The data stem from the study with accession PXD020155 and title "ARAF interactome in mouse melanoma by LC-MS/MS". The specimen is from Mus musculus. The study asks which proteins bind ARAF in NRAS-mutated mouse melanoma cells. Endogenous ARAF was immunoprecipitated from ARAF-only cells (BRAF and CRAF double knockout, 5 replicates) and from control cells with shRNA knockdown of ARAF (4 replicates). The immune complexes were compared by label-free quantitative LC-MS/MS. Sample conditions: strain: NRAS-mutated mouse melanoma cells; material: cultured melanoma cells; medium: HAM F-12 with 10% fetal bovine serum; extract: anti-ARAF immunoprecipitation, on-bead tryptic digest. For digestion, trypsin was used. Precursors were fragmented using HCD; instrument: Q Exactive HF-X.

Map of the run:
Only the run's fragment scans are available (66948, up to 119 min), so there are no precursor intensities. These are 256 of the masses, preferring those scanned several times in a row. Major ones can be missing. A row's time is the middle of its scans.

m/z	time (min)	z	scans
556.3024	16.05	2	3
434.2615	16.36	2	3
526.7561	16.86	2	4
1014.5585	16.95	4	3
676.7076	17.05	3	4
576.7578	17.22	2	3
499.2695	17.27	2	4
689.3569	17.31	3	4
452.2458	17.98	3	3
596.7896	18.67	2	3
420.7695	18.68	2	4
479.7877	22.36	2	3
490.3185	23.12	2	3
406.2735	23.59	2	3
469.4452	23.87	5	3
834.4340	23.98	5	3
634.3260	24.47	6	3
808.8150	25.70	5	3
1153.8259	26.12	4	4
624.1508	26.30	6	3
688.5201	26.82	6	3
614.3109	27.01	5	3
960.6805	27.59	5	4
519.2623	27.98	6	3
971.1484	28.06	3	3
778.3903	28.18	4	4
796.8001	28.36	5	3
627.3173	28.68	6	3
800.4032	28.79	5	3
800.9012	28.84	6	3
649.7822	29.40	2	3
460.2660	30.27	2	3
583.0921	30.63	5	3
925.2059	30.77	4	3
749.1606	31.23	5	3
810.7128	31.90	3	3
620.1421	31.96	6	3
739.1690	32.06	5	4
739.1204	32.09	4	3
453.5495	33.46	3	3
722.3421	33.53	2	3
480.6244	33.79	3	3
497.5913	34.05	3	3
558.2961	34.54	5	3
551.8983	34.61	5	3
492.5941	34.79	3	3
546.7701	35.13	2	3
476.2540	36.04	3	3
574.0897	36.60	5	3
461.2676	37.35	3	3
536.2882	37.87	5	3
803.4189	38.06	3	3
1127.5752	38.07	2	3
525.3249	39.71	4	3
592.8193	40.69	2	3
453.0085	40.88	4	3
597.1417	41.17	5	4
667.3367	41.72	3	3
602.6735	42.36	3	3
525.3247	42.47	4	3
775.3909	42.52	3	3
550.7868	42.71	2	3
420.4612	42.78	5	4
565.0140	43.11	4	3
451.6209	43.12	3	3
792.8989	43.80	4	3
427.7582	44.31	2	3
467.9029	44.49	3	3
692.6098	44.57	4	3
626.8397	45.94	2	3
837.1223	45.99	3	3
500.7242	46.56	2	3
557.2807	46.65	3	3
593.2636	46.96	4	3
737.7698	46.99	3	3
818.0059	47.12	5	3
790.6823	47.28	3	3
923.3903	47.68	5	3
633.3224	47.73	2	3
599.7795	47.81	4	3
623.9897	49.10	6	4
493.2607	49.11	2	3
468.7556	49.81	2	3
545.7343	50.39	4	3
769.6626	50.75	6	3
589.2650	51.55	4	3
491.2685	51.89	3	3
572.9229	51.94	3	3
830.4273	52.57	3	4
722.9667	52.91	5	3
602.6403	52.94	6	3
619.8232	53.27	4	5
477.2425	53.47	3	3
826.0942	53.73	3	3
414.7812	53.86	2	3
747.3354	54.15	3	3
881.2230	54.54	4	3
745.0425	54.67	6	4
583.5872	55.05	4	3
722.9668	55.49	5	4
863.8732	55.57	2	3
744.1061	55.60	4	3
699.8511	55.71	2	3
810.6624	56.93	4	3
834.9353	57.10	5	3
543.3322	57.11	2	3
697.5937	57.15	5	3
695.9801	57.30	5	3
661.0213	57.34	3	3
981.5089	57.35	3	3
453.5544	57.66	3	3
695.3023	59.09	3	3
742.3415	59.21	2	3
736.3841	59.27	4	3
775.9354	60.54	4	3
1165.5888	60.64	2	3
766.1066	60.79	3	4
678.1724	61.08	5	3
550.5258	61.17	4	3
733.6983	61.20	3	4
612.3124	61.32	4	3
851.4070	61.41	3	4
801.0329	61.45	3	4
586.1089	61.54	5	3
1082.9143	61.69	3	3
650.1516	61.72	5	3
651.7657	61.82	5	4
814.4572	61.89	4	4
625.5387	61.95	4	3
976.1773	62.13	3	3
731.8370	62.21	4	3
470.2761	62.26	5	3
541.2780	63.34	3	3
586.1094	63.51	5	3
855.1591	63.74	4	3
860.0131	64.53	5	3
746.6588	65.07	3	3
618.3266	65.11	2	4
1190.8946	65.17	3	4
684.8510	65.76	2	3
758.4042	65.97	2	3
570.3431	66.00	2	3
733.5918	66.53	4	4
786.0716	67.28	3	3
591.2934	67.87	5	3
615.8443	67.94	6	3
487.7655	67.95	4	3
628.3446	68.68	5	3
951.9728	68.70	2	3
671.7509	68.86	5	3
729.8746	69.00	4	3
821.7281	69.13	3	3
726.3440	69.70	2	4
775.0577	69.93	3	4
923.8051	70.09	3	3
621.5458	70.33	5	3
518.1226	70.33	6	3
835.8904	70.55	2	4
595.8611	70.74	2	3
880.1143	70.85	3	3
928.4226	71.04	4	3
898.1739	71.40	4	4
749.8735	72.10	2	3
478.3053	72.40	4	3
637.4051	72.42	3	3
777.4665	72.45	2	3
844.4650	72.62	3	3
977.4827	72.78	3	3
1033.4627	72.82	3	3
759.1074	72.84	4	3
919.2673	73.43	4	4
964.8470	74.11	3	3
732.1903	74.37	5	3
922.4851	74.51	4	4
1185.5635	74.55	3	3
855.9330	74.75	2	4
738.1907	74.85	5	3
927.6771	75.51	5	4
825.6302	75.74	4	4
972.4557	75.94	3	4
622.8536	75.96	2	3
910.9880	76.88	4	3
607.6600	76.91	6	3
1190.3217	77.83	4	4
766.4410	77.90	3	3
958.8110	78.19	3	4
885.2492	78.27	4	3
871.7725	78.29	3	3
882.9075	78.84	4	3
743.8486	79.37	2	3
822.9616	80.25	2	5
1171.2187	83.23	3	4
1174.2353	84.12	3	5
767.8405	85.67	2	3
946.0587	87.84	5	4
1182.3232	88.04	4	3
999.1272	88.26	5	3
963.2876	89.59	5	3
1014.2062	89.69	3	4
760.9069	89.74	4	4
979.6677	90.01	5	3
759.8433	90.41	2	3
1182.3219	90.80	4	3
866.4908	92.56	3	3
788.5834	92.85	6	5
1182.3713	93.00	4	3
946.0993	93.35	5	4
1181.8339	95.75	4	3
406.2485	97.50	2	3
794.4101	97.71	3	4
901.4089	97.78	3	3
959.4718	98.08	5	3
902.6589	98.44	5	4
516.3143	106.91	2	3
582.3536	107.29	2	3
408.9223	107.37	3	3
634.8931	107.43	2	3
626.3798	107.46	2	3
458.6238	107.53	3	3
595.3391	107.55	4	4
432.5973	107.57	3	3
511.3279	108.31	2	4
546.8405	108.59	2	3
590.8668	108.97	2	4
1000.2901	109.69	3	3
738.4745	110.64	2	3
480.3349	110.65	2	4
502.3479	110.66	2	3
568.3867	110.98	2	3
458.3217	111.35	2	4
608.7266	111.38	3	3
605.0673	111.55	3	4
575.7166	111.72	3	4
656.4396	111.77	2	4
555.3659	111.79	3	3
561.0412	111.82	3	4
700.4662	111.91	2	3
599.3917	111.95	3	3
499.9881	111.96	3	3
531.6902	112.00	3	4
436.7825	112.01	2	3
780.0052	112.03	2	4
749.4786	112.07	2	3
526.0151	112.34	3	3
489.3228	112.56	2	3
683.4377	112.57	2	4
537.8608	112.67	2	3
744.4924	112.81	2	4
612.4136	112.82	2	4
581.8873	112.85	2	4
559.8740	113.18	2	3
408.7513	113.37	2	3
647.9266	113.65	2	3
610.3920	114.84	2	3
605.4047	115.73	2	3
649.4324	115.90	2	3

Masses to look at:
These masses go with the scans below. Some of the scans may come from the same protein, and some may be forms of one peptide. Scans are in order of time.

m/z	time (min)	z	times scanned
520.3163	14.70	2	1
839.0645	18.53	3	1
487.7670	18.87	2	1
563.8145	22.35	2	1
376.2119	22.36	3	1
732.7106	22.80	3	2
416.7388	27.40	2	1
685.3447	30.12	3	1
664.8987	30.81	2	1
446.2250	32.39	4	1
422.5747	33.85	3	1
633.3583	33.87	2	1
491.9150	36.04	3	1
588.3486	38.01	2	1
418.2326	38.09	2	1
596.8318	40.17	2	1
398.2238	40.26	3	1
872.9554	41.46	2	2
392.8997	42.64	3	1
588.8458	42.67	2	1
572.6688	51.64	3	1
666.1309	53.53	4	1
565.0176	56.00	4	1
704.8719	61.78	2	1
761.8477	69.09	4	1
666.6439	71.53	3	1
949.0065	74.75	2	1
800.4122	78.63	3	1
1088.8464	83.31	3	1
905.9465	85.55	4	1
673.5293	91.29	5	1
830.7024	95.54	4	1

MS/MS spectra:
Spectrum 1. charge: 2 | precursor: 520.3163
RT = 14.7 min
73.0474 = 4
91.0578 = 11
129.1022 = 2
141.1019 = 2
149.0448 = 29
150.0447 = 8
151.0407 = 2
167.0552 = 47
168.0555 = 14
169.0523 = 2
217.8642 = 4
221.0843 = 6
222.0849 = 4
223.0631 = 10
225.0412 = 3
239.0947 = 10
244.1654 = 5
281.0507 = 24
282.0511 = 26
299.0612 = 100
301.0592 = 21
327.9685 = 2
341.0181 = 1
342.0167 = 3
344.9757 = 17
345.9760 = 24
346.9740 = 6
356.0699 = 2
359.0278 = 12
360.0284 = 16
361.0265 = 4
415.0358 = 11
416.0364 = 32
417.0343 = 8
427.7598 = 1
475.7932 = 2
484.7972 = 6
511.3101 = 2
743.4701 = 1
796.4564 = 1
Peak assignments:
- y(2), 244.1654
- y(6), 743.4701
- y(8)++, 484.7972
- b(7), 796.4564
- y(1)-H2O, 129.1022
- y(7)-NH3++, 427.7598
- y(8)-H2O++, 475.7932
- a(2), 141.1019
- precursor-H2O++, 511.3101
Shortlist:
1. APQKDKKPK (high)
Source protein: Ribosomal protein eL22-like 1 (Rpl22l1, Q9D7S7)

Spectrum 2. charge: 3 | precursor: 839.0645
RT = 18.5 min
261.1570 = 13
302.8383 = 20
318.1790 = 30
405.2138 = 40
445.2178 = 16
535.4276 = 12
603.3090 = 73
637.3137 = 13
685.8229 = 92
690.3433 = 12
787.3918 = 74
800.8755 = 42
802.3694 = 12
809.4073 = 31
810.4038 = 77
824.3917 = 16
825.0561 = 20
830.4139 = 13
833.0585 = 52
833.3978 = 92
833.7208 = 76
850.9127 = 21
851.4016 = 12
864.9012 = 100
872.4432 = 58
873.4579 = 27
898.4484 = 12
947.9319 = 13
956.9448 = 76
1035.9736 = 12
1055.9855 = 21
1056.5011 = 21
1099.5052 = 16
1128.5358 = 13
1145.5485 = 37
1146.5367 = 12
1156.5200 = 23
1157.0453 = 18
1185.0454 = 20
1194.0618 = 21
Peak assignments:
- y(3), 261.1570
- y(4), 318.1790
- y(5), 405.2138
- y(7), 603.3090
- y(8), 690.3433
- y(9), 787.3918
- y(12), 1145.5485
- y(21)++, 1035.9736
- b(4), 445.2178
- b(13)++, 685.8229
- b(15)++, 800.8755
- b(16)++, 864.9012
- b(18)++, 956.9448
- b(20)++, 1055.9855
- b(21)++, 1099.5052
- b(23)++, 1156.5200
- b(24)++, 1185.0454
- y(12)-NH3, 1128.5358
- b(18)-H2O++, 947.9319
- precursor-H2O+++, 833.0585
- precursor-NH3+++, 833.3978
Shortlist:
1. RSSNPPARSQSSDTEQPSPTSGGGK (high)
Source protein: Eukaryotic translation initiation factor 4B (Eif4b, Q8BGD9)

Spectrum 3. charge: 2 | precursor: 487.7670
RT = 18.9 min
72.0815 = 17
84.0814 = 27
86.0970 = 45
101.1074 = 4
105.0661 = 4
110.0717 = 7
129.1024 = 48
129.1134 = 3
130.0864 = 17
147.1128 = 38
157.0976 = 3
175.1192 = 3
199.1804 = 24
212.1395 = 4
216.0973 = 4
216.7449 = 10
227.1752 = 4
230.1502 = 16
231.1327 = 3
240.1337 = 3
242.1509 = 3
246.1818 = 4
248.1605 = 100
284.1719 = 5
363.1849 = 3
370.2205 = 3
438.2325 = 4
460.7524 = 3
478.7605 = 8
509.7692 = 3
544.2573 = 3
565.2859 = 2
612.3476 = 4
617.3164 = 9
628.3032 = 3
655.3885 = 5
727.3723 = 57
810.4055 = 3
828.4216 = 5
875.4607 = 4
Peak assignments:
- y(1), 147.1128
- y(2), 248.1605
- y(3), 363.1849
- y(8), 875.4607
- y(8)++, 438.2325
- b(2), 157.0976
- b(4), 370.2205
- b(6), 612.3476
- b(7), 727.3723
- b(8), 828.4216
- y(1)-NH3, 130.0864
- y(2)-H2O, 230.1502
- y(2)-NH3, 231.1327
- b(8)-H2O, 810.4055
- a(2), 129.1024
- precursor-H2O++, 478.7605
- V immonium, 72.0815
- K-NH3 immonium, 84.0814
- L/I immonium, 86.0970
- K immonium, 101.1074
- R immonium, 129.1134
Shortlist:
1. VGGRLEDTK (high)
Source protein: T-complex protein 1 subunit epsilon (Cct5, P80316)

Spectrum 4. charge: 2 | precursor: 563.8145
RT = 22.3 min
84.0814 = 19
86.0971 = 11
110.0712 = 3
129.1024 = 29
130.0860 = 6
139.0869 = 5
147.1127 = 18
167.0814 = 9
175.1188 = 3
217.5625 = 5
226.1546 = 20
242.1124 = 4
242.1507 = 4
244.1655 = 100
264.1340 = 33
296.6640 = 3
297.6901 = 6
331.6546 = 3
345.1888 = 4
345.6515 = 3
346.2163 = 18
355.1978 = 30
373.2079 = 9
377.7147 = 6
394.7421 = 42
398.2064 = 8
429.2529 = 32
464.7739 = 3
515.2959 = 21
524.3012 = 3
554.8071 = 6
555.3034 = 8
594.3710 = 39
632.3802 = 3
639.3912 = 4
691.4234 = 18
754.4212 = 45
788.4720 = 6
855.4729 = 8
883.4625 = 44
Peak assignments:
- y(1), 147.1127
- y(2), 244.1655
- y(3), 373.2079
- b(2), 242.1507
- b(5), 639.3912
- b(6), 754.4212
- b(6)++, 377.7147
- b(7), 883.4625
- y(1)-H2O, 129.1024
- y(1)-NH3, 130.0860
- y(2)-H2O, 226.1546
- y(3)-H2O, 355.1978
- a(7), 855.4729
- precursor-H2O++, 554.8071
- precursor-NH3++, 555.3034
- K-NH3 immonium, 84.0814
- L/I immonium, 86.0971
Shortlist:
1. LQRQLDEPK (very high)
Source protein: Eukaryotic translation initiation factor 4B (Eif4b, Q8BGD9)

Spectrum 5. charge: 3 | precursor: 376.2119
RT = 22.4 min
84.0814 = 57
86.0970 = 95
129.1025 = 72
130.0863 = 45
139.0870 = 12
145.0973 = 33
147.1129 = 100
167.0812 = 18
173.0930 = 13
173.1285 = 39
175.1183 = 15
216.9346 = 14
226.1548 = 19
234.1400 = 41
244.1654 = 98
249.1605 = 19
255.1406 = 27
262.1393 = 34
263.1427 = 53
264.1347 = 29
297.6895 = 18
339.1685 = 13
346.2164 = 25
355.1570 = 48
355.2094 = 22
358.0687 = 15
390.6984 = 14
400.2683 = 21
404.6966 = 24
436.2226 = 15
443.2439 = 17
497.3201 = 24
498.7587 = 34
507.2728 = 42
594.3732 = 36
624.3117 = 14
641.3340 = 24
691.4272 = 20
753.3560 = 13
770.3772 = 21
Peak assignments:
- y(1), 147.1129
- y(2), 244.1654
- y(7)++, 443.2439
- y(8)++, 507.2728
- y(1)-H2O, 129.1025
- y(1)-NH3, 130.0863
- y(2)-H2O, 226.1548
- y(8)-NH3++, 498.7587
- b(4)-NH3++, 255.1406
- K-NH3 immonium, 84.0814
- L/I immonium, 86.0970
Shortlist:
1. LQRQLDEPK (very high)
Source protein: Eukaryotic translation initiation factor 4B (Eif4b, Q8BGD9)

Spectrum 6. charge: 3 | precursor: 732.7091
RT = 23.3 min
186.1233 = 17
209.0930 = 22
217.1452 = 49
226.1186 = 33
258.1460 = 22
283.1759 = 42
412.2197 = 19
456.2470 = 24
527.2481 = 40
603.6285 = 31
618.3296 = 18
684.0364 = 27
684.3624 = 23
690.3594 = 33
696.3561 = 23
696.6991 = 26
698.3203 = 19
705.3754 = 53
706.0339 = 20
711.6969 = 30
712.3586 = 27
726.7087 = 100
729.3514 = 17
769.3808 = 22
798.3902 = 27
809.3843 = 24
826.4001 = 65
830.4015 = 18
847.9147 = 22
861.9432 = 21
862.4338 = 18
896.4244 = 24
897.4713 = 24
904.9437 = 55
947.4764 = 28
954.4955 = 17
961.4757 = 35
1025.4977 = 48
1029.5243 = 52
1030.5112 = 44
Peak assignments:
- b(13)++, 798.3902
- b(14)++, 847.9147
- b(15)++, 904.9437
- b(16)++, 961.4757
- b(17)++, 1025.4977
- y(2)-NH3, 258.1460
- b(15)-NH3++, 896.4244
- precursor-H2O+++, 726.7087
Shortlist:
1. QTQEERSRSEHNLVNIQK (high)
Source protein: SAGA-associated factor 29 (Sgf29, Q9DA08)

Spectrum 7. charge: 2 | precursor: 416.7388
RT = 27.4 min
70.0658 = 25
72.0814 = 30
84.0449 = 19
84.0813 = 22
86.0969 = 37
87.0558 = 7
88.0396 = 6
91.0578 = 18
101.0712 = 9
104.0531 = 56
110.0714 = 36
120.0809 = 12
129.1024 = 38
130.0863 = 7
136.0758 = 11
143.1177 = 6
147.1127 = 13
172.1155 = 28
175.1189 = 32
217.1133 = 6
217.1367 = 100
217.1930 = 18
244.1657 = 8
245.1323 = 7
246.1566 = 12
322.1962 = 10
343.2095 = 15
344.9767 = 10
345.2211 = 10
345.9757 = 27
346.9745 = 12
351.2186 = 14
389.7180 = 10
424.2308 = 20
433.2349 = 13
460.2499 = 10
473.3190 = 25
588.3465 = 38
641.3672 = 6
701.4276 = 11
Peak assignments:
- y(1), 147.1127
- y(4), 473.3190
- y(5), 588.3465
- y(6), 701.4276
- y(6)++, 351.2186
- b(2), 245.1323
- y(1)-H2O, 129.1024
- y(1)-NH3, 130.0863
- a(2), 217.1367
- K-NH3 immonium, 84.0813
- L/I immonium, 86.0969
- D immonium, 88.0396
- M immonium, 104.0531
Shortlist:
1. MLDGLRK (high)
Source protein: 116 kDa U5 small nuclear ribonucleoprotein component (Eftud2, O08810)

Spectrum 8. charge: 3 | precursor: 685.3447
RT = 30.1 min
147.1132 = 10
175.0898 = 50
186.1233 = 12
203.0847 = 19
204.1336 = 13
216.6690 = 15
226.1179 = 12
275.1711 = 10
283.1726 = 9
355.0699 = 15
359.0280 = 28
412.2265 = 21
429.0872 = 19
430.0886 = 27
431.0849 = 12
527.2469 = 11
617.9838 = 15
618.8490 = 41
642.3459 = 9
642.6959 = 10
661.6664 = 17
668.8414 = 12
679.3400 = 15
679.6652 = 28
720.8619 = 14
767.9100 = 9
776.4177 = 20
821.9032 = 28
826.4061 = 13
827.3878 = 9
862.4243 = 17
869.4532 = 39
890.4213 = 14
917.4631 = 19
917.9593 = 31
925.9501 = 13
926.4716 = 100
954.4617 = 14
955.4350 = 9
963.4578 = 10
Peak assignments:
- y(1), 147.1132
- y(2), 204.1336
- y(3), 275.1711
- y(4), 412.2265
- y(11)++, 618.8490
- y(14)++, 776.4177
- y(16)++, 869.4532
- y(17)++, 926.4716
- y(17)+++, 617.9838
- y(18)+++, 661.6664
- b(2), 203.0847
- b(15)++, 821.9032
- b(16)++, 890.4213
- b(17)++, 925.9501
- b(18)++, 954.4617
- y(2)-H2O, 186.1233
- y(14)-NH3++, 767.9100
- y(17)-H2O++, 917.4631
- y(17)-NH3++, 917.9593
- a(2), 175.0898
- precursor-H2O+++, 679.3400
- precursor-NH3+++, 679.6652
Shortlist:
1. AMNGESLDGRQIRVDHAGK (very high)
Source protein: RNA-binding protein 3 (Rbm3, O89086)

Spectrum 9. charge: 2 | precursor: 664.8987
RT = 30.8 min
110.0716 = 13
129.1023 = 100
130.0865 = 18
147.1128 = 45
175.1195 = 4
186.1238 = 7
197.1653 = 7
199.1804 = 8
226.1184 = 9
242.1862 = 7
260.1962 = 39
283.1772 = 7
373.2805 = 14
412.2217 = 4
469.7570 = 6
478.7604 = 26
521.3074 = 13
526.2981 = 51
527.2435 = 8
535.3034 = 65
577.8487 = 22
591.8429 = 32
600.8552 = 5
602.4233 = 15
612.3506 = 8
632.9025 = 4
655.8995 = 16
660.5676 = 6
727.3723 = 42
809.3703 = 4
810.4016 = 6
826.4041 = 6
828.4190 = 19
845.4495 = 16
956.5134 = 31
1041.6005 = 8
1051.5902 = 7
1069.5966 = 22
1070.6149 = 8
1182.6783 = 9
Against scan 3, this peptide measures about 354.26 Da heavier. Shared peaks include that scan's b(6), b(7), b(8) and y(1). Moved by the same mass: that scan's y(2) to 602.4233 (y(5) here).
Peak assignments:
- y(1), 147.1128
- y(2), 260.1962
- y(3), 373.2805
- y(5), 602.4233
- b(6), 612.3506
- b(7), 727.3723
- b(8), 828.4190
- b(9), 956.5134
- b(9)++, 478.7604
- b(10), 1069.5966
- b(10)++, 535.3034
- b(11), 1182.6783
- b(11)++, 591.8429
- y(1)-NH3, 130.0865
- y(2)-H2O, 242.1862
- y(10)-H2O++, 577.8487
- b(8)-H2O, 810.4016
- b(9)-H2O++, 469.7570
- b(10)-H2O, 1051.5902
- b(10)-H2O++, 526.2981
- a(2), 129.1023
- a(3), 186.1238
- a(10), 1041.6005
Shortlist:
1. VGGRLEDTKLIK (very high)
Source protein: T-complex protein 1 subunit epsilon (Cct5, P80316)

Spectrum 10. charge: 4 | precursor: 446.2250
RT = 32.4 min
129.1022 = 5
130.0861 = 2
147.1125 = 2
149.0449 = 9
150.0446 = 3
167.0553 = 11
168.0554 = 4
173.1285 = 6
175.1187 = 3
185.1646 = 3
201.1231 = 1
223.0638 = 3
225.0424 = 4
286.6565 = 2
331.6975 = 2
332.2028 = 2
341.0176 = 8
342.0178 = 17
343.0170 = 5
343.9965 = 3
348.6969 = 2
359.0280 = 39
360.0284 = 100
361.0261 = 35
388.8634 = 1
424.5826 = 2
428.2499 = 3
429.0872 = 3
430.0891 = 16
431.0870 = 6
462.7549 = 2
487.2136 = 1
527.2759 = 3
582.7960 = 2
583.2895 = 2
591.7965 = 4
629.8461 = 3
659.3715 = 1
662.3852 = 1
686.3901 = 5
Peak assignments:
- y(1), 175.1187
- y(5)++, 348.6969
- y(7)++, 462.7549
- y(8)++, 527.2759
- y(9)++, 591.7965
- b(5), 487.2136
- y(9)-H2O++, 582.7960
- y(9)-NH3++, 583.2895
Shortlist:
1. DGKEGIEEIDRHVER (high)
Source protein: Pre-mRNA-splicing factor 38B (Prpf38b, Q80SY5)

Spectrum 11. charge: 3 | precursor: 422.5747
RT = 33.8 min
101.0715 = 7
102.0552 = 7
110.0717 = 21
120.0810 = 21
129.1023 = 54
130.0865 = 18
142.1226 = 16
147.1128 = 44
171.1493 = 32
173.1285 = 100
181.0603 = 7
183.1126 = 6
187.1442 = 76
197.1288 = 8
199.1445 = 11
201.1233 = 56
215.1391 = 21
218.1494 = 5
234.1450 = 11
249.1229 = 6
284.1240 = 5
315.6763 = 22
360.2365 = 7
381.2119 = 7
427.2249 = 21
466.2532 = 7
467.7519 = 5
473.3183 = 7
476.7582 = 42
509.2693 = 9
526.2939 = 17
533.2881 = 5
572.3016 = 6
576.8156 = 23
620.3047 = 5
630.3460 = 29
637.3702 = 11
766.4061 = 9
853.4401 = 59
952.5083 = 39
Peak assignments:
- y(1), 147.1128
- y(2), 234.1450
- y(3), 381.2119
- y(4), 509.2693
- y(5), 637.3702
- y(6), 766.4061
- y(7), 853.4401
- y(7)++, 427.2249
- y(8), 952.5083
- y(8)++, 476.7582
- y(9)++, 526.2939
- y(10)++, 576.8156
- b(2), 215.1391
- y(1)-H2O, 129.1023
- y(1)-NH3, 130.0865
- y(8)-H2O++, 467.7519
- b(2)-H2O, 197.1288
- a(2), 187.1442
- VV-CO internal, 171.1493
- TV-CO internal, 173.1285
- TV-H2O internal, 183.1126
- VV internal, 199.1445
- TV internal, 201.1233
- Q immonium, 101.0715
- E immonium, 102.0552
- F immonium, 120.0810
Shortlist:
1. ITVVSEKQFSK (very high)
Source protein: Ribosomal protein eL22-like 1 (Rpl22l1, Q9D7S7)

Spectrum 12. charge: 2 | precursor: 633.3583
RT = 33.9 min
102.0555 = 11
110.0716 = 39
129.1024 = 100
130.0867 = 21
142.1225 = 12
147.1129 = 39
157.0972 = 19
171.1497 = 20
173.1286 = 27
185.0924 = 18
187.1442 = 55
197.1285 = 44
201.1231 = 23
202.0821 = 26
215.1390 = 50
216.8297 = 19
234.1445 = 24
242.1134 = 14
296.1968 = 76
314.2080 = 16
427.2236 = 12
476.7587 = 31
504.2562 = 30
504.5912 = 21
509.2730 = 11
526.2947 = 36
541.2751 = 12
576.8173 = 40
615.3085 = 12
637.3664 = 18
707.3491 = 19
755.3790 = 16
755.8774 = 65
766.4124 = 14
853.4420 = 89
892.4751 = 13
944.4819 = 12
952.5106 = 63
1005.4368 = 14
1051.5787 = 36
The same neutral mass as scan 11, in a different charge state and at about the same time. The peaks in common include that scan's y(5), y(6), y(7), y(7)++, y(8), y(8)++, y(9)++ and y(10)++.
Peak assignments:
- y(1), 147.1129
- y(2), 234.1445
- y(4), 509.2730
- y(5), 637.3664
- y(6), 766.4124
- y(7), 853.4420
- y(7)++, 427.2236
- y(8), 952.5106
- y(8)++, 476.7587
- y(9), 1051.5787
- y(9)++, 526.2947
- y(10)++, 576.8173
- b(2), 215.1390
- b(3), 314.2080
- y(1)-H2O, 129.1024
- y(1)-NH3, 130.0867
- b(2)-H2O, 197.1285
- b(3)-H2O, 296.1968
- a(2), 187.1442
- TV-CO internal, 173.1286
- TV internal, 201.1231
- E immonium, 102.0555
Shortlist:
1. ITVVSEKQFSK (very high)
Source protein: Ribosomal protein eL22-like 1 (Rpl22l1, Q9D7S7)

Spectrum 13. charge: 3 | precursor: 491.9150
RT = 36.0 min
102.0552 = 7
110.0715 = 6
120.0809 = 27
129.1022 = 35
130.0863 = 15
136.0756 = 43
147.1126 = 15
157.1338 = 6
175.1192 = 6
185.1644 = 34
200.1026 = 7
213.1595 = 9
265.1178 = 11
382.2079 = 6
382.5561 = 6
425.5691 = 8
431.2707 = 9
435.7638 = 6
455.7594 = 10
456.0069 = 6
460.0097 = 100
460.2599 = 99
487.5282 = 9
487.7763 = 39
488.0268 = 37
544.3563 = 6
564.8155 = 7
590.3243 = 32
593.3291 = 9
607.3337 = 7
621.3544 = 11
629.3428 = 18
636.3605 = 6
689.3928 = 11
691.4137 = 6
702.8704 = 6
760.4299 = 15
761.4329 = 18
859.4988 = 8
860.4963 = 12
Peak assignments:
- y(1), 147.1126
- y(1)-H2O, 129.1022
- y(1)-NH3, 130.0863
- a(2), 265.1178
- E immonium, 102.0552
- F immonium, 120.0809
- Y immonium, 136.0756
Shortlist:
1. YEKEKFEEMIK (low)
Source protein: T-complex protein 1 subunit epsilon (Cct5, P80316), if the peptide is right

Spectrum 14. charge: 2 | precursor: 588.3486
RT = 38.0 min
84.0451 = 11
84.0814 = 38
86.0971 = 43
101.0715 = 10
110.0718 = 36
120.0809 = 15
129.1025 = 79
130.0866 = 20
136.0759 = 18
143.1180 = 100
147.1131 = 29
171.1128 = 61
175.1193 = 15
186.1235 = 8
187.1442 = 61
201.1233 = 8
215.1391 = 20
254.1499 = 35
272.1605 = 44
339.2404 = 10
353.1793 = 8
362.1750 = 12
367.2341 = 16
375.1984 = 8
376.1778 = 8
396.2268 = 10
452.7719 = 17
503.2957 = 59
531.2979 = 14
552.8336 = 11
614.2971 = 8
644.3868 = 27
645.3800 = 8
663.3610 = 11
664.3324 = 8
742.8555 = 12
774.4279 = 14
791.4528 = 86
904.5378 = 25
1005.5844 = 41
Peak assignments:
- y(1), 147.1131
- y(4), 375.1984
- y(5), 531.2979
- y(6), 644.3868
- y(7), 791.4528
- y(7)++, 396.2268
- y(8), 904.5378
- y(8)++, 452.7719
- y(9), 1005.5844
- y(9)++, 503.2957
- y(10)++, 552.8336
- b(2), 171.1128
- b(3), 272.1605
- y(1)-H2O, 129.1025
- y(1)-NH3, 130.0866
- y(7)-NH3, 774.4279
- b(3)-H2O, 254.1499
- b(4)-H2O, 367.2341
- a(2), 143.1180
- TI-CO internal, 187.1442
- VT internal, 201.1233
- TI internal, 215.1391
- K-NH3 immonium, 84.0814
- L/I immonium, 86.0971
- F immonium, 120.0809
Shortlist:
1. AVTIFIRGGNK (very high)
Source protein: T-complex protein 1 subunit epsilon (Cct5, P80316)

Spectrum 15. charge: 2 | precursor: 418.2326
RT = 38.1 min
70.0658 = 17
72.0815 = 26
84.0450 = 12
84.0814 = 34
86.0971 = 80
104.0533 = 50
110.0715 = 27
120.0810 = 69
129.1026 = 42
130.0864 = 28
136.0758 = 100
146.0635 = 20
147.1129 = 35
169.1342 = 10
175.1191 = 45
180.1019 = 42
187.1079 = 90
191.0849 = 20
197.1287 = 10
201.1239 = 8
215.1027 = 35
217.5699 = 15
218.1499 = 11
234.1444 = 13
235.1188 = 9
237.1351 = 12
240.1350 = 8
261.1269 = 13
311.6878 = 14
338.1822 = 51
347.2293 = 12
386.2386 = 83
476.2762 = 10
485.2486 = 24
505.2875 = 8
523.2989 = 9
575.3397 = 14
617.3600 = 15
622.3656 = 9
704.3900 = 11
Peak assignments:
- y(1), 147.1129
- y(2), 234.1444
- y(3), 347.2293
- y(4), 476.2762
- y(5), 575.3397
- b(2), 261.1269
- y(1)-H2O, 129.1026
- y(1)-NH3, 130.0864
- b(2)-CH4SO, 197.1287
- V immonium, 72.0815
- E-H2O immonium, 84.0450
- K-NH3 immonium, 84.0814
- L/I immonium, 86.0971
- M immonium, 104.0533
Shortlist:
1. M[Oxidation]LVELSK (low)
2. LM[Oxidation]VELSK (very low)
The fragments do not clearly separate these candidates.
Source protein: T-complex protein 1 subunit delta (Cct4, P80315), if the peptide is right

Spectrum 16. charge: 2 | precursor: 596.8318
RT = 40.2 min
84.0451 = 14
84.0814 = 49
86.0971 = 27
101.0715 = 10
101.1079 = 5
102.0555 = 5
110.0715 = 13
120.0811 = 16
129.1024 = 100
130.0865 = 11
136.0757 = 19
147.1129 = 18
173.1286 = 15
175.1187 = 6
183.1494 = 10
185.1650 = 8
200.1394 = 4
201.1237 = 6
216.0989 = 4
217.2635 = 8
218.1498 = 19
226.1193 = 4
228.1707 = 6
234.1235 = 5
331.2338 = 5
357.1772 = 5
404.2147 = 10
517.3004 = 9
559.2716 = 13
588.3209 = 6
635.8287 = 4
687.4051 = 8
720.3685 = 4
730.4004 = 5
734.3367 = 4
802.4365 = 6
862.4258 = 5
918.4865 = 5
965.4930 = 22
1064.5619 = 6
Peak assignments:
- y(1), 147.1129
- y(2), 218.1498
- y(3), 331.2338
- y(6), 687.4051
- y(7), 802.4365
- y(8), 965.4930
- y(9), 1064.5619
- b(2), 228.1707
- b(7), 862.4258
- y(1)-H2O, 129.1024
- y(1)-NH3, 130.0865
- y(2)-H2O, 200.1394
- y(2)-NH3, 201.1237
- a(1), 101.1079
- precursor-NH3++, 588.3209
- LNE internal, 357.1772
- E-H2O immonium, 84.0451
- K-NH3 immonium, 84.0814
- L/I immonium, 86.0971
- E immonium, 102.0555
- Y immonium, 136.0757
Shortlist:
1. KVYDLNEIAK (very high)
Source protein: Ester hydrolase C11orf54 homolog (Q91V76)

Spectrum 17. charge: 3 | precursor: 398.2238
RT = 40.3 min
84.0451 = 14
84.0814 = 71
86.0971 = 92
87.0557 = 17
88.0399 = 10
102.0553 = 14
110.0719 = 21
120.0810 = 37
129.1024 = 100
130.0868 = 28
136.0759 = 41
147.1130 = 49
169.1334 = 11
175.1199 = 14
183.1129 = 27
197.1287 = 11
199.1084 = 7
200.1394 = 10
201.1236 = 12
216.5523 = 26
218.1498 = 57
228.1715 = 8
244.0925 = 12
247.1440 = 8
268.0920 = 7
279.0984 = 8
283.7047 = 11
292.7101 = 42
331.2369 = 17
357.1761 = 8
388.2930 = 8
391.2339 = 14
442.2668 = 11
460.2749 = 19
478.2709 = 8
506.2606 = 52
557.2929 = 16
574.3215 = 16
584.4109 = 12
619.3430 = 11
The same neutral mass as scan 16, in a different charge state and at about the same time. Shared peaks include scan 16's b(2), y(1), y(2) and y(3).
Peak assignments:
- y(1), 147.1130
- y(2), 218.1498
- y(3), 331.2369
- y(4), 460.2749
- y(5), 574.3215
- b(2), 228.1715
- b(3), 391.2339
- b(4), 506.2606
- b(5), 619.3430
- y(1)-H2O, 129.1024
- y(1)-NH3, 130.0868
- y(2)-H2O, 200.1394
- y(2)-NH3, 201.1236
- y(4)-H2O, 442.2668
- y(5)-NH3, 557.2929
- NE internal, 244.0925
- YD internal, 279.0984
- LNE internal, 357.1761
- E-H2O immonium, 84.0451
- K-NH3 immonium, 84.0814
- L/I immonium, 86.0971
- N immonium, 87.0557
- D immonium, 88.0399
- E immonium, 102.0553
- Y immonium, 136.0759
Shortlist:
1. KVYDLNEIAK (very high)
Source protein: Ester hydrolase C11orf54 homolog (Q91V76)

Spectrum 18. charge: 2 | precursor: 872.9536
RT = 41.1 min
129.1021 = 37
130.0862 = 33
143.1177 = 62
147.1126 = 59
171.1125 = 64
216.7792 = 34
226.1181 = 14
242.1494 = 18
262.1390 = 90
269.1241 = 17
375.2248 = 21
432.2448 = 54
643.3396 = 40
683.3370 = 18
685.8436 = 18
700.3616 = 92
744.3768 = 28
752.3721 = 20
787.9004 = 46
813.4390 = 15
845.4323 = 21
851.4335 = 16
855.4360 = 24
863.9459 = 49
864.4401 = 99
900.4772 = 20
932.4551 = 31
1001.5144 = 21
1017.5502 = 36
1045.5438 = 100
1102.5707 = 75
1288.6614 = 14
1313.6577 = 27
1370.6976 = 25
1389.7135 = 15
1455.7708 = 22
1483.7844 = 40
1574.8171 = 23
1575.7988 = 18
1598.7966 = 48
Peak assignments:
- y(1), 147.1126
- y(2), 262.1390
- y(3), 375.2248
- y(4), 432.2448
- y(6), 643.3396
- y(7), 700.3616
- y(8), 813.4390
- y(9), 900.4772
- y(10), 1001.5144
- y(12), 1288.6614
- y(13), 1389.7135
- y(14)++, 752.3721
- y(15)++, 787.9004
- b(2), 171.1125
- b(3), 242.1494
- b(7), 744.3768
- b(8), 845.4323
- b(9), 932.4551
- b(10), 1045.5438
- b(11), 1102.5707
- b(13), 1313.6577
- b(14), 1370.6976
- b(14)++, 685.8436
- b(15), 1483.7844
- b(16), 1598.7966
- y(1)-H2O, 129.1021
- y(1)-NH3, 130.0862
- y(7)-NH3, 683.3370
- a(2), 143.1177
- a(10), 1017.5502
- a(15), 1455.7708
- precursor-H2O++, 863.9459
- precursor-NH3++, 864.4401
- GPN internal, 269.1241
Shortlist:
1. AVANTMRTSLGPNGLDK (very high)
Source protein: T-complex protein 1 subunit epsilon (Cct5, P80316)

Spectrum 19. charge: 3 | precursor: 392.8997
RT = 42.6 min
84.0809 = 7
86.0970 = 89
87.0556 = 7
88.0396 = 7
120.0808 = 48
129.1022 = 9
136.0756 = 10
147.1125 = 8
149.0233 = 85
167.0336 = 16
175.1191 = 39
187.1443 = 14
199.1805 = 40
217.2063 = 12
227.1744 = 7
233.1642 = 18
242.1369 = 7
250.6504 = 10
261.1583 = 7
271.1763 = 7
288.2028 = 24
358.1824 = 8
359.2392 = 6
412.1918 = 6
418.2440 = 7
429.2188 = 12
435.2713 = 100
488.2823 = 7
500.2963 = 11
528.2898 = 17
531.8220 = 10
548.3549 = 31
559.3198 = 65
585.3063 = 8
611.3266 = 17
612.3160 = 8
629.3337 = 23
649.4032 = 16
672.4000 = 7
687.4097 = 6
Peak assignments:
- y(1), 175.1191
- y(2), 288.2028
- y(3), 435.2713
- y(4), 548.3549
- y(5), 649.4032
- y(9)++, 531.8220
- b(3), 358.1824
- b(4), 429.2188
- b(5), 528.2898
- b(6), 629.3337
- y(2)-NH3, 271.1763
- y(3)-NH3, 418.2440
- b(4)-NH3, 412.1918
- b(6)-H2O, 611.3266
- b(6)-NH3, 612.3160
- a(1), 87.0556
- a(5), 500.2963
- IF-CO internal, 233.1642
- IF internal, 261.1583
- L/I immonium, 86.0970
- F immonium, 120.0808
Shortlist:
1. NSRAVTIFIR (very high)
Source protein: T-complex protein 1 subunit epsilon (Cct5, P80316)

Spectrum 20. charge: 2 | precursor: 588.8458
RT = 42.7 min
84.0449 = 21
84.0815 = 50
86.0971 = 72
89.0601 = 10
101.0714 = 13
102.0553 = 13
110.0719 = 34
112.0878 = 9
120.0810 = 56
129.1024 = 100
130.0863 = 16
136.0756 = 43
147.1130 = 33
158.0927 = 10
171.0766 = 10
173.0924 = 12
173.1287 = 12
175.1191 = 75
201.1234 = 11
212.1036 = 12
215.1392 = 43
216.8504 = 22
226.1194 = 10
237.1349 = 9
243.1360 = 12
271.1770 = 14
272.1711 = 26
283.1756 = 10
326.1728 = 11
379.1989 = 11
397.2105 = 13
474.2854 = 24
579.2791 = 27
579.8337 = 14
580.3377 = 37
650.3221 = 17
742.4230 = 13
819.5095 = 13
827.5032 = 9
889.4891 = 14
Peak assignments:
- y(1), 175.1191
- y(7), 819.5095
- b(7), 742.4230
- b(8), 889.4891
- y(1)-NH3, 158.0927
- y(2)-NH3, 271.1770
- precursor-H2O++, 579.8337
- precursor-NH3++, 580.3377
- L/I immonium, 86.0971
- R-NH3 immonium, 112.0878
- F immonium, 120.0810
Shortlist:
1. NSRAVTIFIR (high)
Source protein: T-complex protein 1 subunit epsilon (Cct5, P80316)

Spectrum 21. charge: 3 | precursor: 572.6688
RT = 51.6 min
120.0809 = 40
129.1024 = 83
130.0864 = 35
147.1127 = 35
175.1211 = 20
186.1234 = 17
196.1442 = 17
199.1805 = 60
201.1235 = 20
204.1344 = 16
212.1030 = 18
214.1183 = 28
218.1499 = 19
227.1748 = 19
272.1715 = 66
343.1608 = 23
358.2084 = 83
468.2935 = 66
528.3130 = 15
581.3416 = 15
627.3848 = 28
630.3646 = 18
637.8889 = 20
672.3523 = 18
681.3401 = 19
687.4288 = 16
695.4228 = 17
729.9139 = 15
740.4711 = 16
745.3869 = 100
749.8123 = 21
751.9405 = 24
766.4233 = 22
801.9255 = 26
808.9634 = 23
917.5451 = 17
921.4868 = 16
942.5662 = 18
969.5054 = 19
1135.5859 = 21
Peak assignments:
- y(1), 147.1127
- y(3), 358.2084
- y(5), 528.3130
- y(10)++, 581.3416
- y(11)++, 637.8889
- y(13)++, 751.9405
- y(14)++, 808.9634
- b(2), 214.1183
- b(3), 343.1608
- b(11)++, 630.3646
- y(1)-H2O, 129.1024
- y(1)-NH3, 130.0864
- a(2), 186.1234
Shortlist:
1. VNEVLNRLHLAVPNK (very high)
Source protein: GTP-binding protein 4 (Gtpbp4, Q99ME9)

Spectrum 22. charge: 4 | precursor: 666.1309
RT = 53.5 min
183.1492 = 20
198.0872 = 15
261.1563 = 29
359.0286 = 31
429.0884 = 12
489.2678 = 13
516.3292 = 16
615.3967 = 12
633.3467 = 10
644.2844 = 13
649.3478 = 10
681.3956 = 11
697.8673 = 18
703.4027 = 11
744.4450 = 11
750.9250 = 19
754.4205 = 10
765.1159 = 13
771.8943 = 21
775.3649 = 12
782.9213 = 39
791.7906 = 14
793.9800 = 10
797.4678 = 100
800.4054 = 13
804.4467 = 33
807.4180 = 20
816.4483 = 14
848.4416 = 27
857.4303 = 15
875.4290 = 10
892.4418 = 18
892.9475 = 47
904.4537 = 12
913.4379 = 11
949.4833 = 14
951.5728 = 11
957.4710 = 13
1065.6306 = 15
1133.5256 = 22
Peak assignments:
- y(2), 261.1563
- y(4), 489.2678
- y(6), 703.4027
- y(7), 804.4467
- y(21)+++, 765.1159
- y(22)+++, 797.4678
- b(7), 754.4205
Shortlist:
1. GDVPTKRPPVLRAGVNTVTTLVENK (high)
Source protein: Large ribosomal subunit protein eL8 (Rpl7a, P12970)

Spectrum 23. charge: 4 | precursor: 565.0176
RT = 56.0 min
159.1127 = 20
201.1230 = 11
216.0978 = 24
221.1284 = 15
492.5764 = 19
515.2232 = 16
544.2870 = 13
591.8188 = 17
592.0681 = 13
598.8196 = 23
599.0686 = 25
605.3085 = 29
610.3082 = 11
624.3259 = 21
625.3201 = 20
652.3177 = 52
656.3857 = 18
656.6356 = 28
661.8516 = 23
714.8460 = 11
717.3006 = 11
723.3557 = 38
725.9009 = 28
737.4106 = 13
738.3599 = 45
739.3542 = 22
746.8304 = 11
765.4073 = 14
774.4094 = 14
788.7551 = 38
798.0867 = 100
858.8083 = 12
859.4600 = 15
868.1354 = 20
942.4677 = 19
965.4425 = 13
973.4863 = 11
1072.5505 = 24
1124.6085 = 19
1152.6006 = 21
Peak assignments:
- y(9)++, 515.2232
- y(13)++, 746.8304
- b(6), 652.3177
- b(7), 765.4073
- y(9)-CH4SO, 965.4425
- a(6), 624.3259
- a(7), 737.4106
Shortlist:
1. SRGFGFITFTNPEHASDAM[Oxidation]R (low)
Source protein: RNA-binding protein 3 (Rbm3, O89086), if the peptide is right

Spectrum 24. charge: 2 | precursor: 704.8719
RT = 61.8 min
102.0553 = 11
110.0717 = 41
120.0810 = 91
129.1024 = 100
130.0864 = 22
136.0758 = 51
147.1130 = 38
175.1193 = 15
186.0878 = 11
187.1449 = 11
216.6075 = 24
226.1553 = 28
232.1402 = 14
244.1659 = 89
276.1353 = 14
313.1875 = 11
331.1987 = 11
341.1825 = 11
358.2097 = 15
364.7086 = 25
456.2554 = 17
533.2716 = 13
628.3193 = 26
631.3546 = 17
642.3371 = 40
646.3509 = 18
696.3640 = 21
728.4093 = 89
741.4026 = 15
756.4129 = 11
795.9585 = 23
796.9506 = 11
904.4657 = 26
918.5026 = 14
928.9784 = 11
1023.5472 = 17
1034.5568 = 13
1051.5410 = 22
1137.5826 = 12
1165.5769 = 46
Peak assignments:
- y(1), 147.1130
- y(2), 244.1659
- y(3), 358.2097
- b(5), 628.3193
- b(6), 741.4026
- b(7), 904.4657
- b(8), 1051.5410
- b(9), 1165.5769
- y(1)-H2O, 129.1024
- y(1)-NH3, 130.0864
- y(2)-H2O, 226.1553
- y(3)-NH3, 341.1825
- a(8), 1023.5472
- a(9), 1137.5826
- precursor-NH3++, 696.3640
- F immonium, 120.0810
- Y immonium, 136.0758
Shortlist:
1. RLWGDIYFNPK (high)
Source protein: 116 kDa U5 small nuclear ribonucleoprotein component (Eftud2, O08810)
Likely interfering peptide: VRAEWPKEQFIPPYVPR [z=3] - y(1) 175.1193, b(4) 456.2554, y(5) 631.3546, b(5) 642.3371, y(6) 728.4093

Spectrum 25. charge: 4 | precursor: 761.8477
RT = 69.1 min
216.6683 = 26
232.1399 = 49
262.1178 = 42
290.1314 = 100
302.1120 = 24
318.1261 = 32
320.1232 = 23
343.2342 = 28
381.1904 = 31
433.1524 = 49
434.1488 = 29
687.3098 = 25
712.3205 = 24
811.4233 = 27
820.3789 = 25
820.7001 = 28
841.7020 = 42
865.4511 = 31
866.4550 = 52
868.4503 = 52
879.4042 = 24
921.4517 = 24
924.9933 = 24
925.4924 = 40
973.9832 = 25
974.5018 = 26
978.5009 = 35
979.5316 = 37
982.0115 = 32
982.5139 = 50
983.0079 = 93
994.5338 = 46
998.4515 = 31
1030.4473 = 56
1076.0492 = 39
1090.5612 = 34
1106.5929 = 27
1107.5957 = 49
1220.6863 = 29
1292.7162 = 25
Peak assignments:
- y(2), 232.1399
- y(13)++, 712.3205
- y(19)++, 1030.4473
- y(23)+++, 841.7020
- y(24)+++, 879.4042
- b(3), 262.1178
- b(18)++, 998.4515
Shortlist:
1. GFGFITFTNPEHASDAM[Oxidation]RAMNGESLDGR (moderate)
2. GFGFITFTNPEHASDAMRAM[Oxidation]NGESLDGR (very low)
The fragments leave the site open.
Source protein: RNA-binding protein 3 (Rbm3, O89086)
Likely interfering peptide: MWDLNSNQAIQIAQHDAPVK [z=3] - b(2) 318.1261, y(3) 343.2342, b(3) 433.1524, y(8) 865.4511, y(10) 1106.5929

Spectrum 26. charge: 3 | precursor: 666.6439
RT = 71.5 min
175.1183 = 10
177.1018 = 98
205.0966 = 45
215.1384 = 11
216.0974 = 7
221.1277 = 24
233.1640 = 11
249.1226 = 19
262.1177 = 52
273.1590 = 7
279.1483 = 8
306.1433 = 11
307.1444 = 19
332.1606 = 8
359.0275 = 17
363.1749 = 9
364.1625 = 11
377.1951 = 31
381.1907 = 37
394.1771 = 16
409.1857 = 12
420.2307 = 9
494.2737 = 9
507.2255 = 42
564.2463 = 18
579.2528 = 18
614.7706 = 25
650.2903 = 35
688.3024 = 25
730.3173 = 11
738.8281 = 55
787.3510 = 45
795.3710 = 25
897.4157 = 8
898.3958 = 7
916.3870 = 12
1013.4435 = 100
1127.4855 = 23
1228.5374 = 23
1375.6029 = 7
Peak assignments:
- y(1), 175.1183
- y(3), 377.1951
- y(5), 579.2528
- y(6), 650.2903
- y(7), 787.3510
- y(7)++, 394.1771
- y(8), 916.3870
- y(9), 1013.4435
- y(9)++, 507.2255
- y(10), 1127.4855
- y(10)++, 564.2463
- y(11), 1228.5374
- y(11)++, 614.7706
- y(12), 1375.6029
- y(12)++, 688.3024
- y(13)++, 738.8281
- y(14)++, 795.3710
- y(16)++, 897.4157
- b(2), 205.0966
- b(3), 262.1177
- b(4), 409.1857
- y(13)-NH3++, 730.3173
- a(2), 177.1018
- a(4), 381.1907
- IT internal, 215.1384
- TN internal, 216.0974
- TF-CO internal, 221.1277
- TF internal, 249.1226
- PEH internal, 364.1625
Shortlist:
1. GFGFITFTNPEHASDAMR (very high)
Source protein: RNA-binding protein 3 (Rbm3, O89086)

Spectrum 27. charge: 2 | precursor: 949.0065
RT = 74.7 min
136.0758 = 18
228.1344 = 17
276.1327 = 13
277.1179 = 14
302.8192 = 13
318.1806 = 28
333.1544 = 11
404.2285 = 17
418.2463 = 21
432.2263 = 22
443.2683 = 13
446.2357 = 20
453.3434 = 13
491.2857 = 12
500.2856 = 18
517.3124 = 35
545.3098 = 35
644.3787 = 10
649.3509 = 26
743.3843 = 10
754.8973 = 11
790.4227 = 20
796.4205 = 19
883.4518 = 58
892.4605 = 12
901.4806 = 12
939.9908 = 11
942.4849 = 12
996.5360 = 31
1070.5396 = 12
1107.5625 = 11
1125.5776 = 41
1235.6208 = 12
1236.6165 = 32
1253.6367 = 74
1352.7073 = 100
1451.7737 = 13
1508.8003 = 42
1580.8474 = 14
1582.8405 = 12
Peak assignments:
- y(4), 491.2857
- y(6), 649.3509
- y(7), 796.4205
- y(8), 883.4518
- y(9), 996.5360
- y(10), 1125.5776
- y(11), 1253.6367
- y(12), 1352.7073
- y(13), 1451.7737
- y(14), 1508.8003
- y(14)++, 754.8973
- y(15)++, 790.4227
- y(17)++, 892.4605
- b(3), 318.1806
- b(5), 446.2357
- b(6), 545.3098
- b(7), 644.3787
- b(9), 901.4806
- y(10)-H2O, 1107.5625
- y(11)-H2O, 1235.6208
- y(11)-NH3, 1236.6165
- a(5), 418.2463
- a(6), 517.3124
- precursor-H2O++, 939.9908
- VQ internal, 228.1344
- GFA internal, 276.1327
- GFAG internal, 333.1544
Shortlist:
1. LGFAGVVQEISFGTTKDK (very high)
Source protein: T-complex protein 1 subunit epsilon (Cct5, P80316)

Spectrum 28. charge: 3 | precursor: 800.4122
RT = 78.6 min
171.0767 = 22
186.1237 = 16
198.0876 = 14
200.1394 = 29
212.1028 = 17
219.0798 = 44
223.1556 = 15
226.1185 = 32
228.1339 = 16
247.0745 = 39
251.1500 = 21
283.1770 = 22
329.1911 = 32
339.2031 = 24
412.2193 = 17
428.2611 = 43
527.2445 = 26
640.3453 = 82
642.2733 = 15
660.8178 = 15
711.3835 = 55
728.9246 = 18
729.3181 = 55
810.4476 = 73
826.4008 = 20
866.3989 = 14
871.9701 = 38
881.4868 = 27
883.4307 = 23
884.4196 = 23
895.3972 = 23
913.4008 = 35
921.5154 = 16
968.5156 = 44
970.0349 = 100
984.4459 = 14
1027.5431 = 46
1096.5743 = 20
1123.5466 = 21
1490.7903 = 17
Peak assignments:
- y(12)++, 728.9246
- y(15)++, 871.9701
- y(16)++, 921.5154
- y(17)++, 970.0349
- y(18)++, 1027.5431
- b(2), 247.0745
- a(2), 219.0798
Shortlist:
1. DMVDPVNGDTLTERDIIVLQR (high)
Source protein: Nitric oxide synthase-interacting protein (Nosip, Q9D6T0)

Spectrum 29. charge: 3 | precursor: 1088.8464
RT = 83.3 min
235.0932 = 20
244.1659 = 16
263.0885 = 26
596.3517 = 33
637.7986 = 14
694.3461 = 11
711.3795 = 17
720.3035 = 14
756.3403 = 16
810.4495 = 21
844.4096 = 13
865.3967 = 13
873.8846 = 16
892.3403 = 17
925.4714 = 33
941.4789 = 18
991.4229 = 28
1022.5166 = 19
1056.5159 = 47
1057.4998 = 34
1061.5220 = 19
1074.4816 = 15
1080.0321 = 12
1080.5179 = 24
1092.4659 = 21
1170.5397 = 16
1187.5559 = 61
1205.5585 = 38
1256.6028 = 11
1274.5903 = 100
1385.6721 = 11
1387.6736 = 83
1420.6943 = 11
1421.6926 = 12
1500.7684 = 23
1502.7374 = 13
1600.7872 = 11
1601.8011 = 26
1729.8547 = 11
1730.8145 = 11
Peak assignments:
- y(5), 596.3517
- y(6), 711.3795
- y(7), 810.4495
- y(8), 925.4714
- y(9), 1056.5159
- y(10), 1187.5559
- y(11), 1274.5903
- y(11)++, 637.7986
- y(12), 1387.6736
- y(12)++, 694.3461
- y(13), 1500.7684
- y(14), 1601.8011
- y(16), 1729.8547
- b(2), 263.0885
- b(6), 720.3035
- b(9), 991.4229
- b(10), 1092.4659
- b(11), 1205.5585
- b(22)++, 1170.5397
- y(26)-H2O++, 1385.6721
- b(17)-H2O++, 873.8846
- a(2), 235.0932
Shortlist:
1. MMVDKDGDVTITNDGATILSMMDVDHQIAK (very high)
Source protein: T-complex protein 1 subunit epsilon (Cct5, P80316)

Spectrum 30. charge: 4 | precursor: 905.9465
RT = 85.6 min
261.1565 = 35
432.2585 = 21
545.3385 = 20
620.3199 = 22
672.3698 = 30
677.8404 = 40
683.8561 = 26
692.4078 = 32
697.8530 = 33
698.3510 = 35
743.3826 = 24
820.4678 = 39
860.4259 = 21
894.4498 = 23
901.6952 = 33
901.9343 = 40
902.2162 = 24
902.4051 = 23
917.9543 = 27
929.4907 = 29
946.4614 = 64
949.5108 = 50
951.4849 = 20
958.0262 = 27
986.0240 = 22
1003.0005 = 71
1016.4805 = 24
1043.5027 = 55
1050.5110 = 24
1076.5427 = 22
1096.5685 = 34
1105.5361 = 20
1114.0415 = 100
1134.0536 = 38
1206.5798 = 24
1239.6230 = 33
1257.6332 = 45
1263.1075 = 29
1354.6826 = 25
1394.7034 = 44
Peak assignments:
- y(3), 432.2585
- y(4), 545.3385
- y(5), 692.4078
- y(6), 820.4678
- y(7), 949.5108
- y(8), 1096.5685
- y(11), 1354.6826
- y(11)++, 677.8404
- y(19)++, 1114.0415
- b(8), 1043.5027
- b(10), 1257.6332
- b(11), 1394.7034
- b(11)++, 697.8530
- b(14)++, 860.4259
- b(15)++, 917.9543
- b(16)++, 946.4614
- b(17)++, 1003.0005
- b(18)++, 1076.5427
- b(19)++, 1134.0536
- b(22)++, 1263.1075
- y(19)-NH3++, 1105.5361
- b(10)-H2O, 1239.6230
- b(10)-H2O++, 620.3199
- precursor-NH3++++, 901.6952
- b(11)++ iso1, 698.3510
Shortlist:
1. STWRFHLDLTHPVEDGIFDSGNFEQFLREK (very high)
Source protein: Ribosomal protein eL22-like 1 (Rpl22l1, Q9D7S7)

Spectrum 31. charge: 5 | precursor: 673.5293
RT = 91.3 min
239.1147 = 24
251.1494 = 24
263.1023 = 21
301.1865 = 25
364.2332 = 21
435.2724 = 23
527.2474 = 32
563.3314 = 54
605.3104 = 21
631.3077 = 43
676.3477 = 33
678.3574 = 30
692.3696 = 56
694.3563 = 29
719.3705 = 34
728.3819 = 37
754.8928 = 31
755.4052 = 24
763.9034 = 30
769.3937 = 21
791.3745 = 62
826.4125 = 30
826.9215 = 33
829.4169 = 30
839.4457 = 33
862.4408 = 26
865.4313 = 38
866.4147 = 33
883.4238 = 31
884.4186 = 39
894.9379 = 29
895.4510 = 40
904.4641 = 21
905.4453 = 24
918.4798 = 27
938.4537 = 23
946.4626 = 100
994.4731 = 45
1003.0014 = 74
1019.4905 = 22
Relative to scan 30, the neutral mass is about 257.15 Da lighter. The peaks in common include scan 30's b(16)++ and b(17)++. Moved by the same mass: scan 30's y(5) to 435.2724 (y(3) here), y(6) to 563.3314 (y(4) here), y(7) to 692.3696 (y(5) here).
Peak assignments:
- y(3), 435.2724
- y(4), 563.3314
- y(5), 692.3696
- y(6), 839.4457
- b(16)++, 946.4626
- b(16)+++, 631.3077
- b(17)++, 1003.0014
Shortlist:
1. STWRFHLDLTHPVEDGIFDSGNFEQFLR (low)
Source protein: Ribosomal protein eL22-like 1 (Rpl22l1, Q9D7S7), if the peptide is right

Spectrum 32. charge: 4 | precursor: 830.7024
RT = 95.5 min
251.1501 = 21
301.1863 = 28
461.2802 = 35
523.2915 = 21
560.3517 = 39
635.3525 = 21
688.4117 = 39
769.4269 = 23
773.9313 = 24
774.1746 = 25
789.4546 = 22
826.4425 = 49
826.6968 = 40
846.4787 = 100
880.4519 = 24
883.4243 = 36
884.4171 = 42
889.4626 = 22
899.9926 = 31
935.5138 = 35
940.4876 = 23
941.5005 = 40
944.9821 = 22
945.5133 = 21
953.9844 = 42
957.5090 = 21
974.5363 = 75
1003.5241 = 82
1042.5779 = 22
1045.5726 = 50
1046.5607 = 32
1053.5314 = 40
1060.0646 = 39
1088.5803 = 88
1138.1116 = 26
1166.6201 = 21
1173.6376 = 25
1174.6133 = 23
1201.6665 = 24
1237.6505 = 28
Peak assignments:
- y(4), 461.2802
- y(5), 560.3517
- y(6), 688.4117
- y(7), 789.4546
- y(8), 846.4787
- y(9), 974.5363
- y(10), 1045.5726
- y(10)++, 523.2915
- y(12), 1201.6665
- y(17)++, 899.9926
- y(18)++, 935.5138
- y(27)+++, 941.5005
- b(6), 635.3525
- b(10), 1053.5314
- b(11), 1166.6201
- b(12), 1237.6505
- b(17)++, 880.4519
- b(18)++, 953.9844
- b(19)++, 1003.5241
- b(20)++, 1060.0646
- b(21)++, 1088.5803
- b(22)++, 1138.1116
- b(23)++, 1173.6376
- y(9)-NH3, 957.5090
- b(18)-H2O++, 944.9821
- precursor-NH3++++, 826.4425
- precursor-NH3++++ iso1, 826.6968
Shortlist:
1. IDLGVHVDGFIANVAHTFVIGVAQGTQVTGRK (very high)
Source protein: Proliferation-associated protein 2G4 (Pa2g4, P50580)

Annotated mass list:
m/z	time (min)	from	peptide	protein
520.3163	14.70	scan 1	APQKDKKPK	Rpl22l1
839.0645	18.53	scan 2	RSSNPPARSQSSDTEQPSPTSGGGK	Eif4b
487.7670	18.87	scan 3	VGGRLEDTK	Cct5
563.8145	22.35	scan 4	LQRQLDEPK	Eif4b
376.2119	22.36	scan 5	LQRQLDEPK	Eif4b
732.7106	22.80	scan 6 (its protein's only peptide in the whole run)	QTQEERSRSEHNLVNIQK	Sgf29 (rests on one peptide)
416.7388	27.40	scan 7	MLDGLRK	Eftud2
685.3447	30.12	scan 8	AMNGESLDGRQIRVDHAGK	Rbm3
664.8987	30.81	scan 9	VGGRLEDTKLIK	Cct5
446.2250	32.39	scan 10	DGKEGIEEIDRHVER	Prpf38b
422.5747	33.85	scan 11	ITVVSEKQFSK	Rpl22l1
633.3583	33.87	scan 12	ITVVSEKQFSK	Rpl22l1
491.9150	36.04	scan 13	YEKEKFEEMIK (uncertain)	Cct5, if the peptide is right
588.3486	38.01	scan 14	AVTIFIRGGNK	Cct5
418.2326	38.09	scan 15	M[Oxidation]LVELSK (uncertain)	Cct4, if the peptide is right
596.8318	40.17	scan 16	KVYDLNEIAK	Ester hydrolase C11orf54 homolog (Q91V76)
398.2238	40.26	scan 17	KVYDLNEIAK	Ester hydrolase C11orf54 homolog (Q91V76)
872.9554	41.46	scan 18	AVANTMRTSLGPNGLDK	Cct5
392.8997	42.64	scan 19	NSRAVTIFIR	Cct5
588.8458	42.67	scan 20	NSRAVTIFIR	Cct5
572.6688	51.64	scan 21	VNEVLNRLHLAVPNK	Gtpbp4
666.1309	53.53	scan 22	GDVPTKRPPVLRAGVNTVTTLVENK	Rpl7a
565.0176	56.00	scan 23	SRGFGFITFTNPEHASDAM[Oxidation]R (uncertain)	Rbm3, if the peptide is right
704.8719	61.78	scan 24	RLWGDIYFNPK	Eftud2
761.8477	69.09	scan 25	GFGFITFTNPEHASDAM[Oxidation]RAMNGESLDGR (site uncertain)	Rbm3
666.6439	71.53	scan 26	GFGFITFTNPEHASDAMR	Rbm3
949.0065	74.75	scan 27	LGFAGVVQEISFGTTKDK	Cct5
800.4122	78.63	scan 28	DMVDPVNGDTLTERDIIVLQR	Nosip
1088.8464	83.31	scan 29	MMVDKDGDVTITNDGATILSMMDVDHQIAK	Cct5
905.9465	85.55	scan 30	STWRFHLDLTHPVEDGIFDSGNFEQFLREK	Rpl22l1
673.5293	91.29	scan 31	STWRFHLDLTHPVEDGIFDSGNFEQFLR (uncertain)	Rpl22l1, if the peptide is right
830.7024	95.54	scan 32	IDLGVHVDGFIANVAHTFVIGVAQGTQVTGRK	Pa2g4

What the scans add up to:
- Scans 1, 11, 12 and 30: 3 peptides of Ribosomal protein eL22-like 1 (Rpl22l1, Q9D7S7). These scans cover residues 2-10, 12-41 and 64-74 of its 122 residues. Scan 31 may belong here too.
- Scans 2, 4 and 5: 2 peptides of Eukaryotic translation initiation factor 4B (Eif4b, Q8BGD9). These scans cover residues 387-395 and 487-511 of its 611 residues.
- Scans 3, 9, 14, 18, 19, 20, 27 and 29: 7 peptides of T-complex protein 1 subunit epsilon (Cct5, P80316). These scans cover residues 43-89, 215-226, 353-370 and 379-392 of its 541 residues. Scan 13 may belong here too.
- Scans 7 and 24: 2 peptides of 116 kDa U5 small nuclear ribonucleoprotein component (Eftud2, O08810). These scans cover residues 341-351 and 602-608 of its 971 residues.
- Scans 8, 25 and 26: 3 peptides of RNA-binding protein 3 (Rbm3, O89086). These scans cover residues 48-84 of its 153 residues. Scan 23 may belong here too.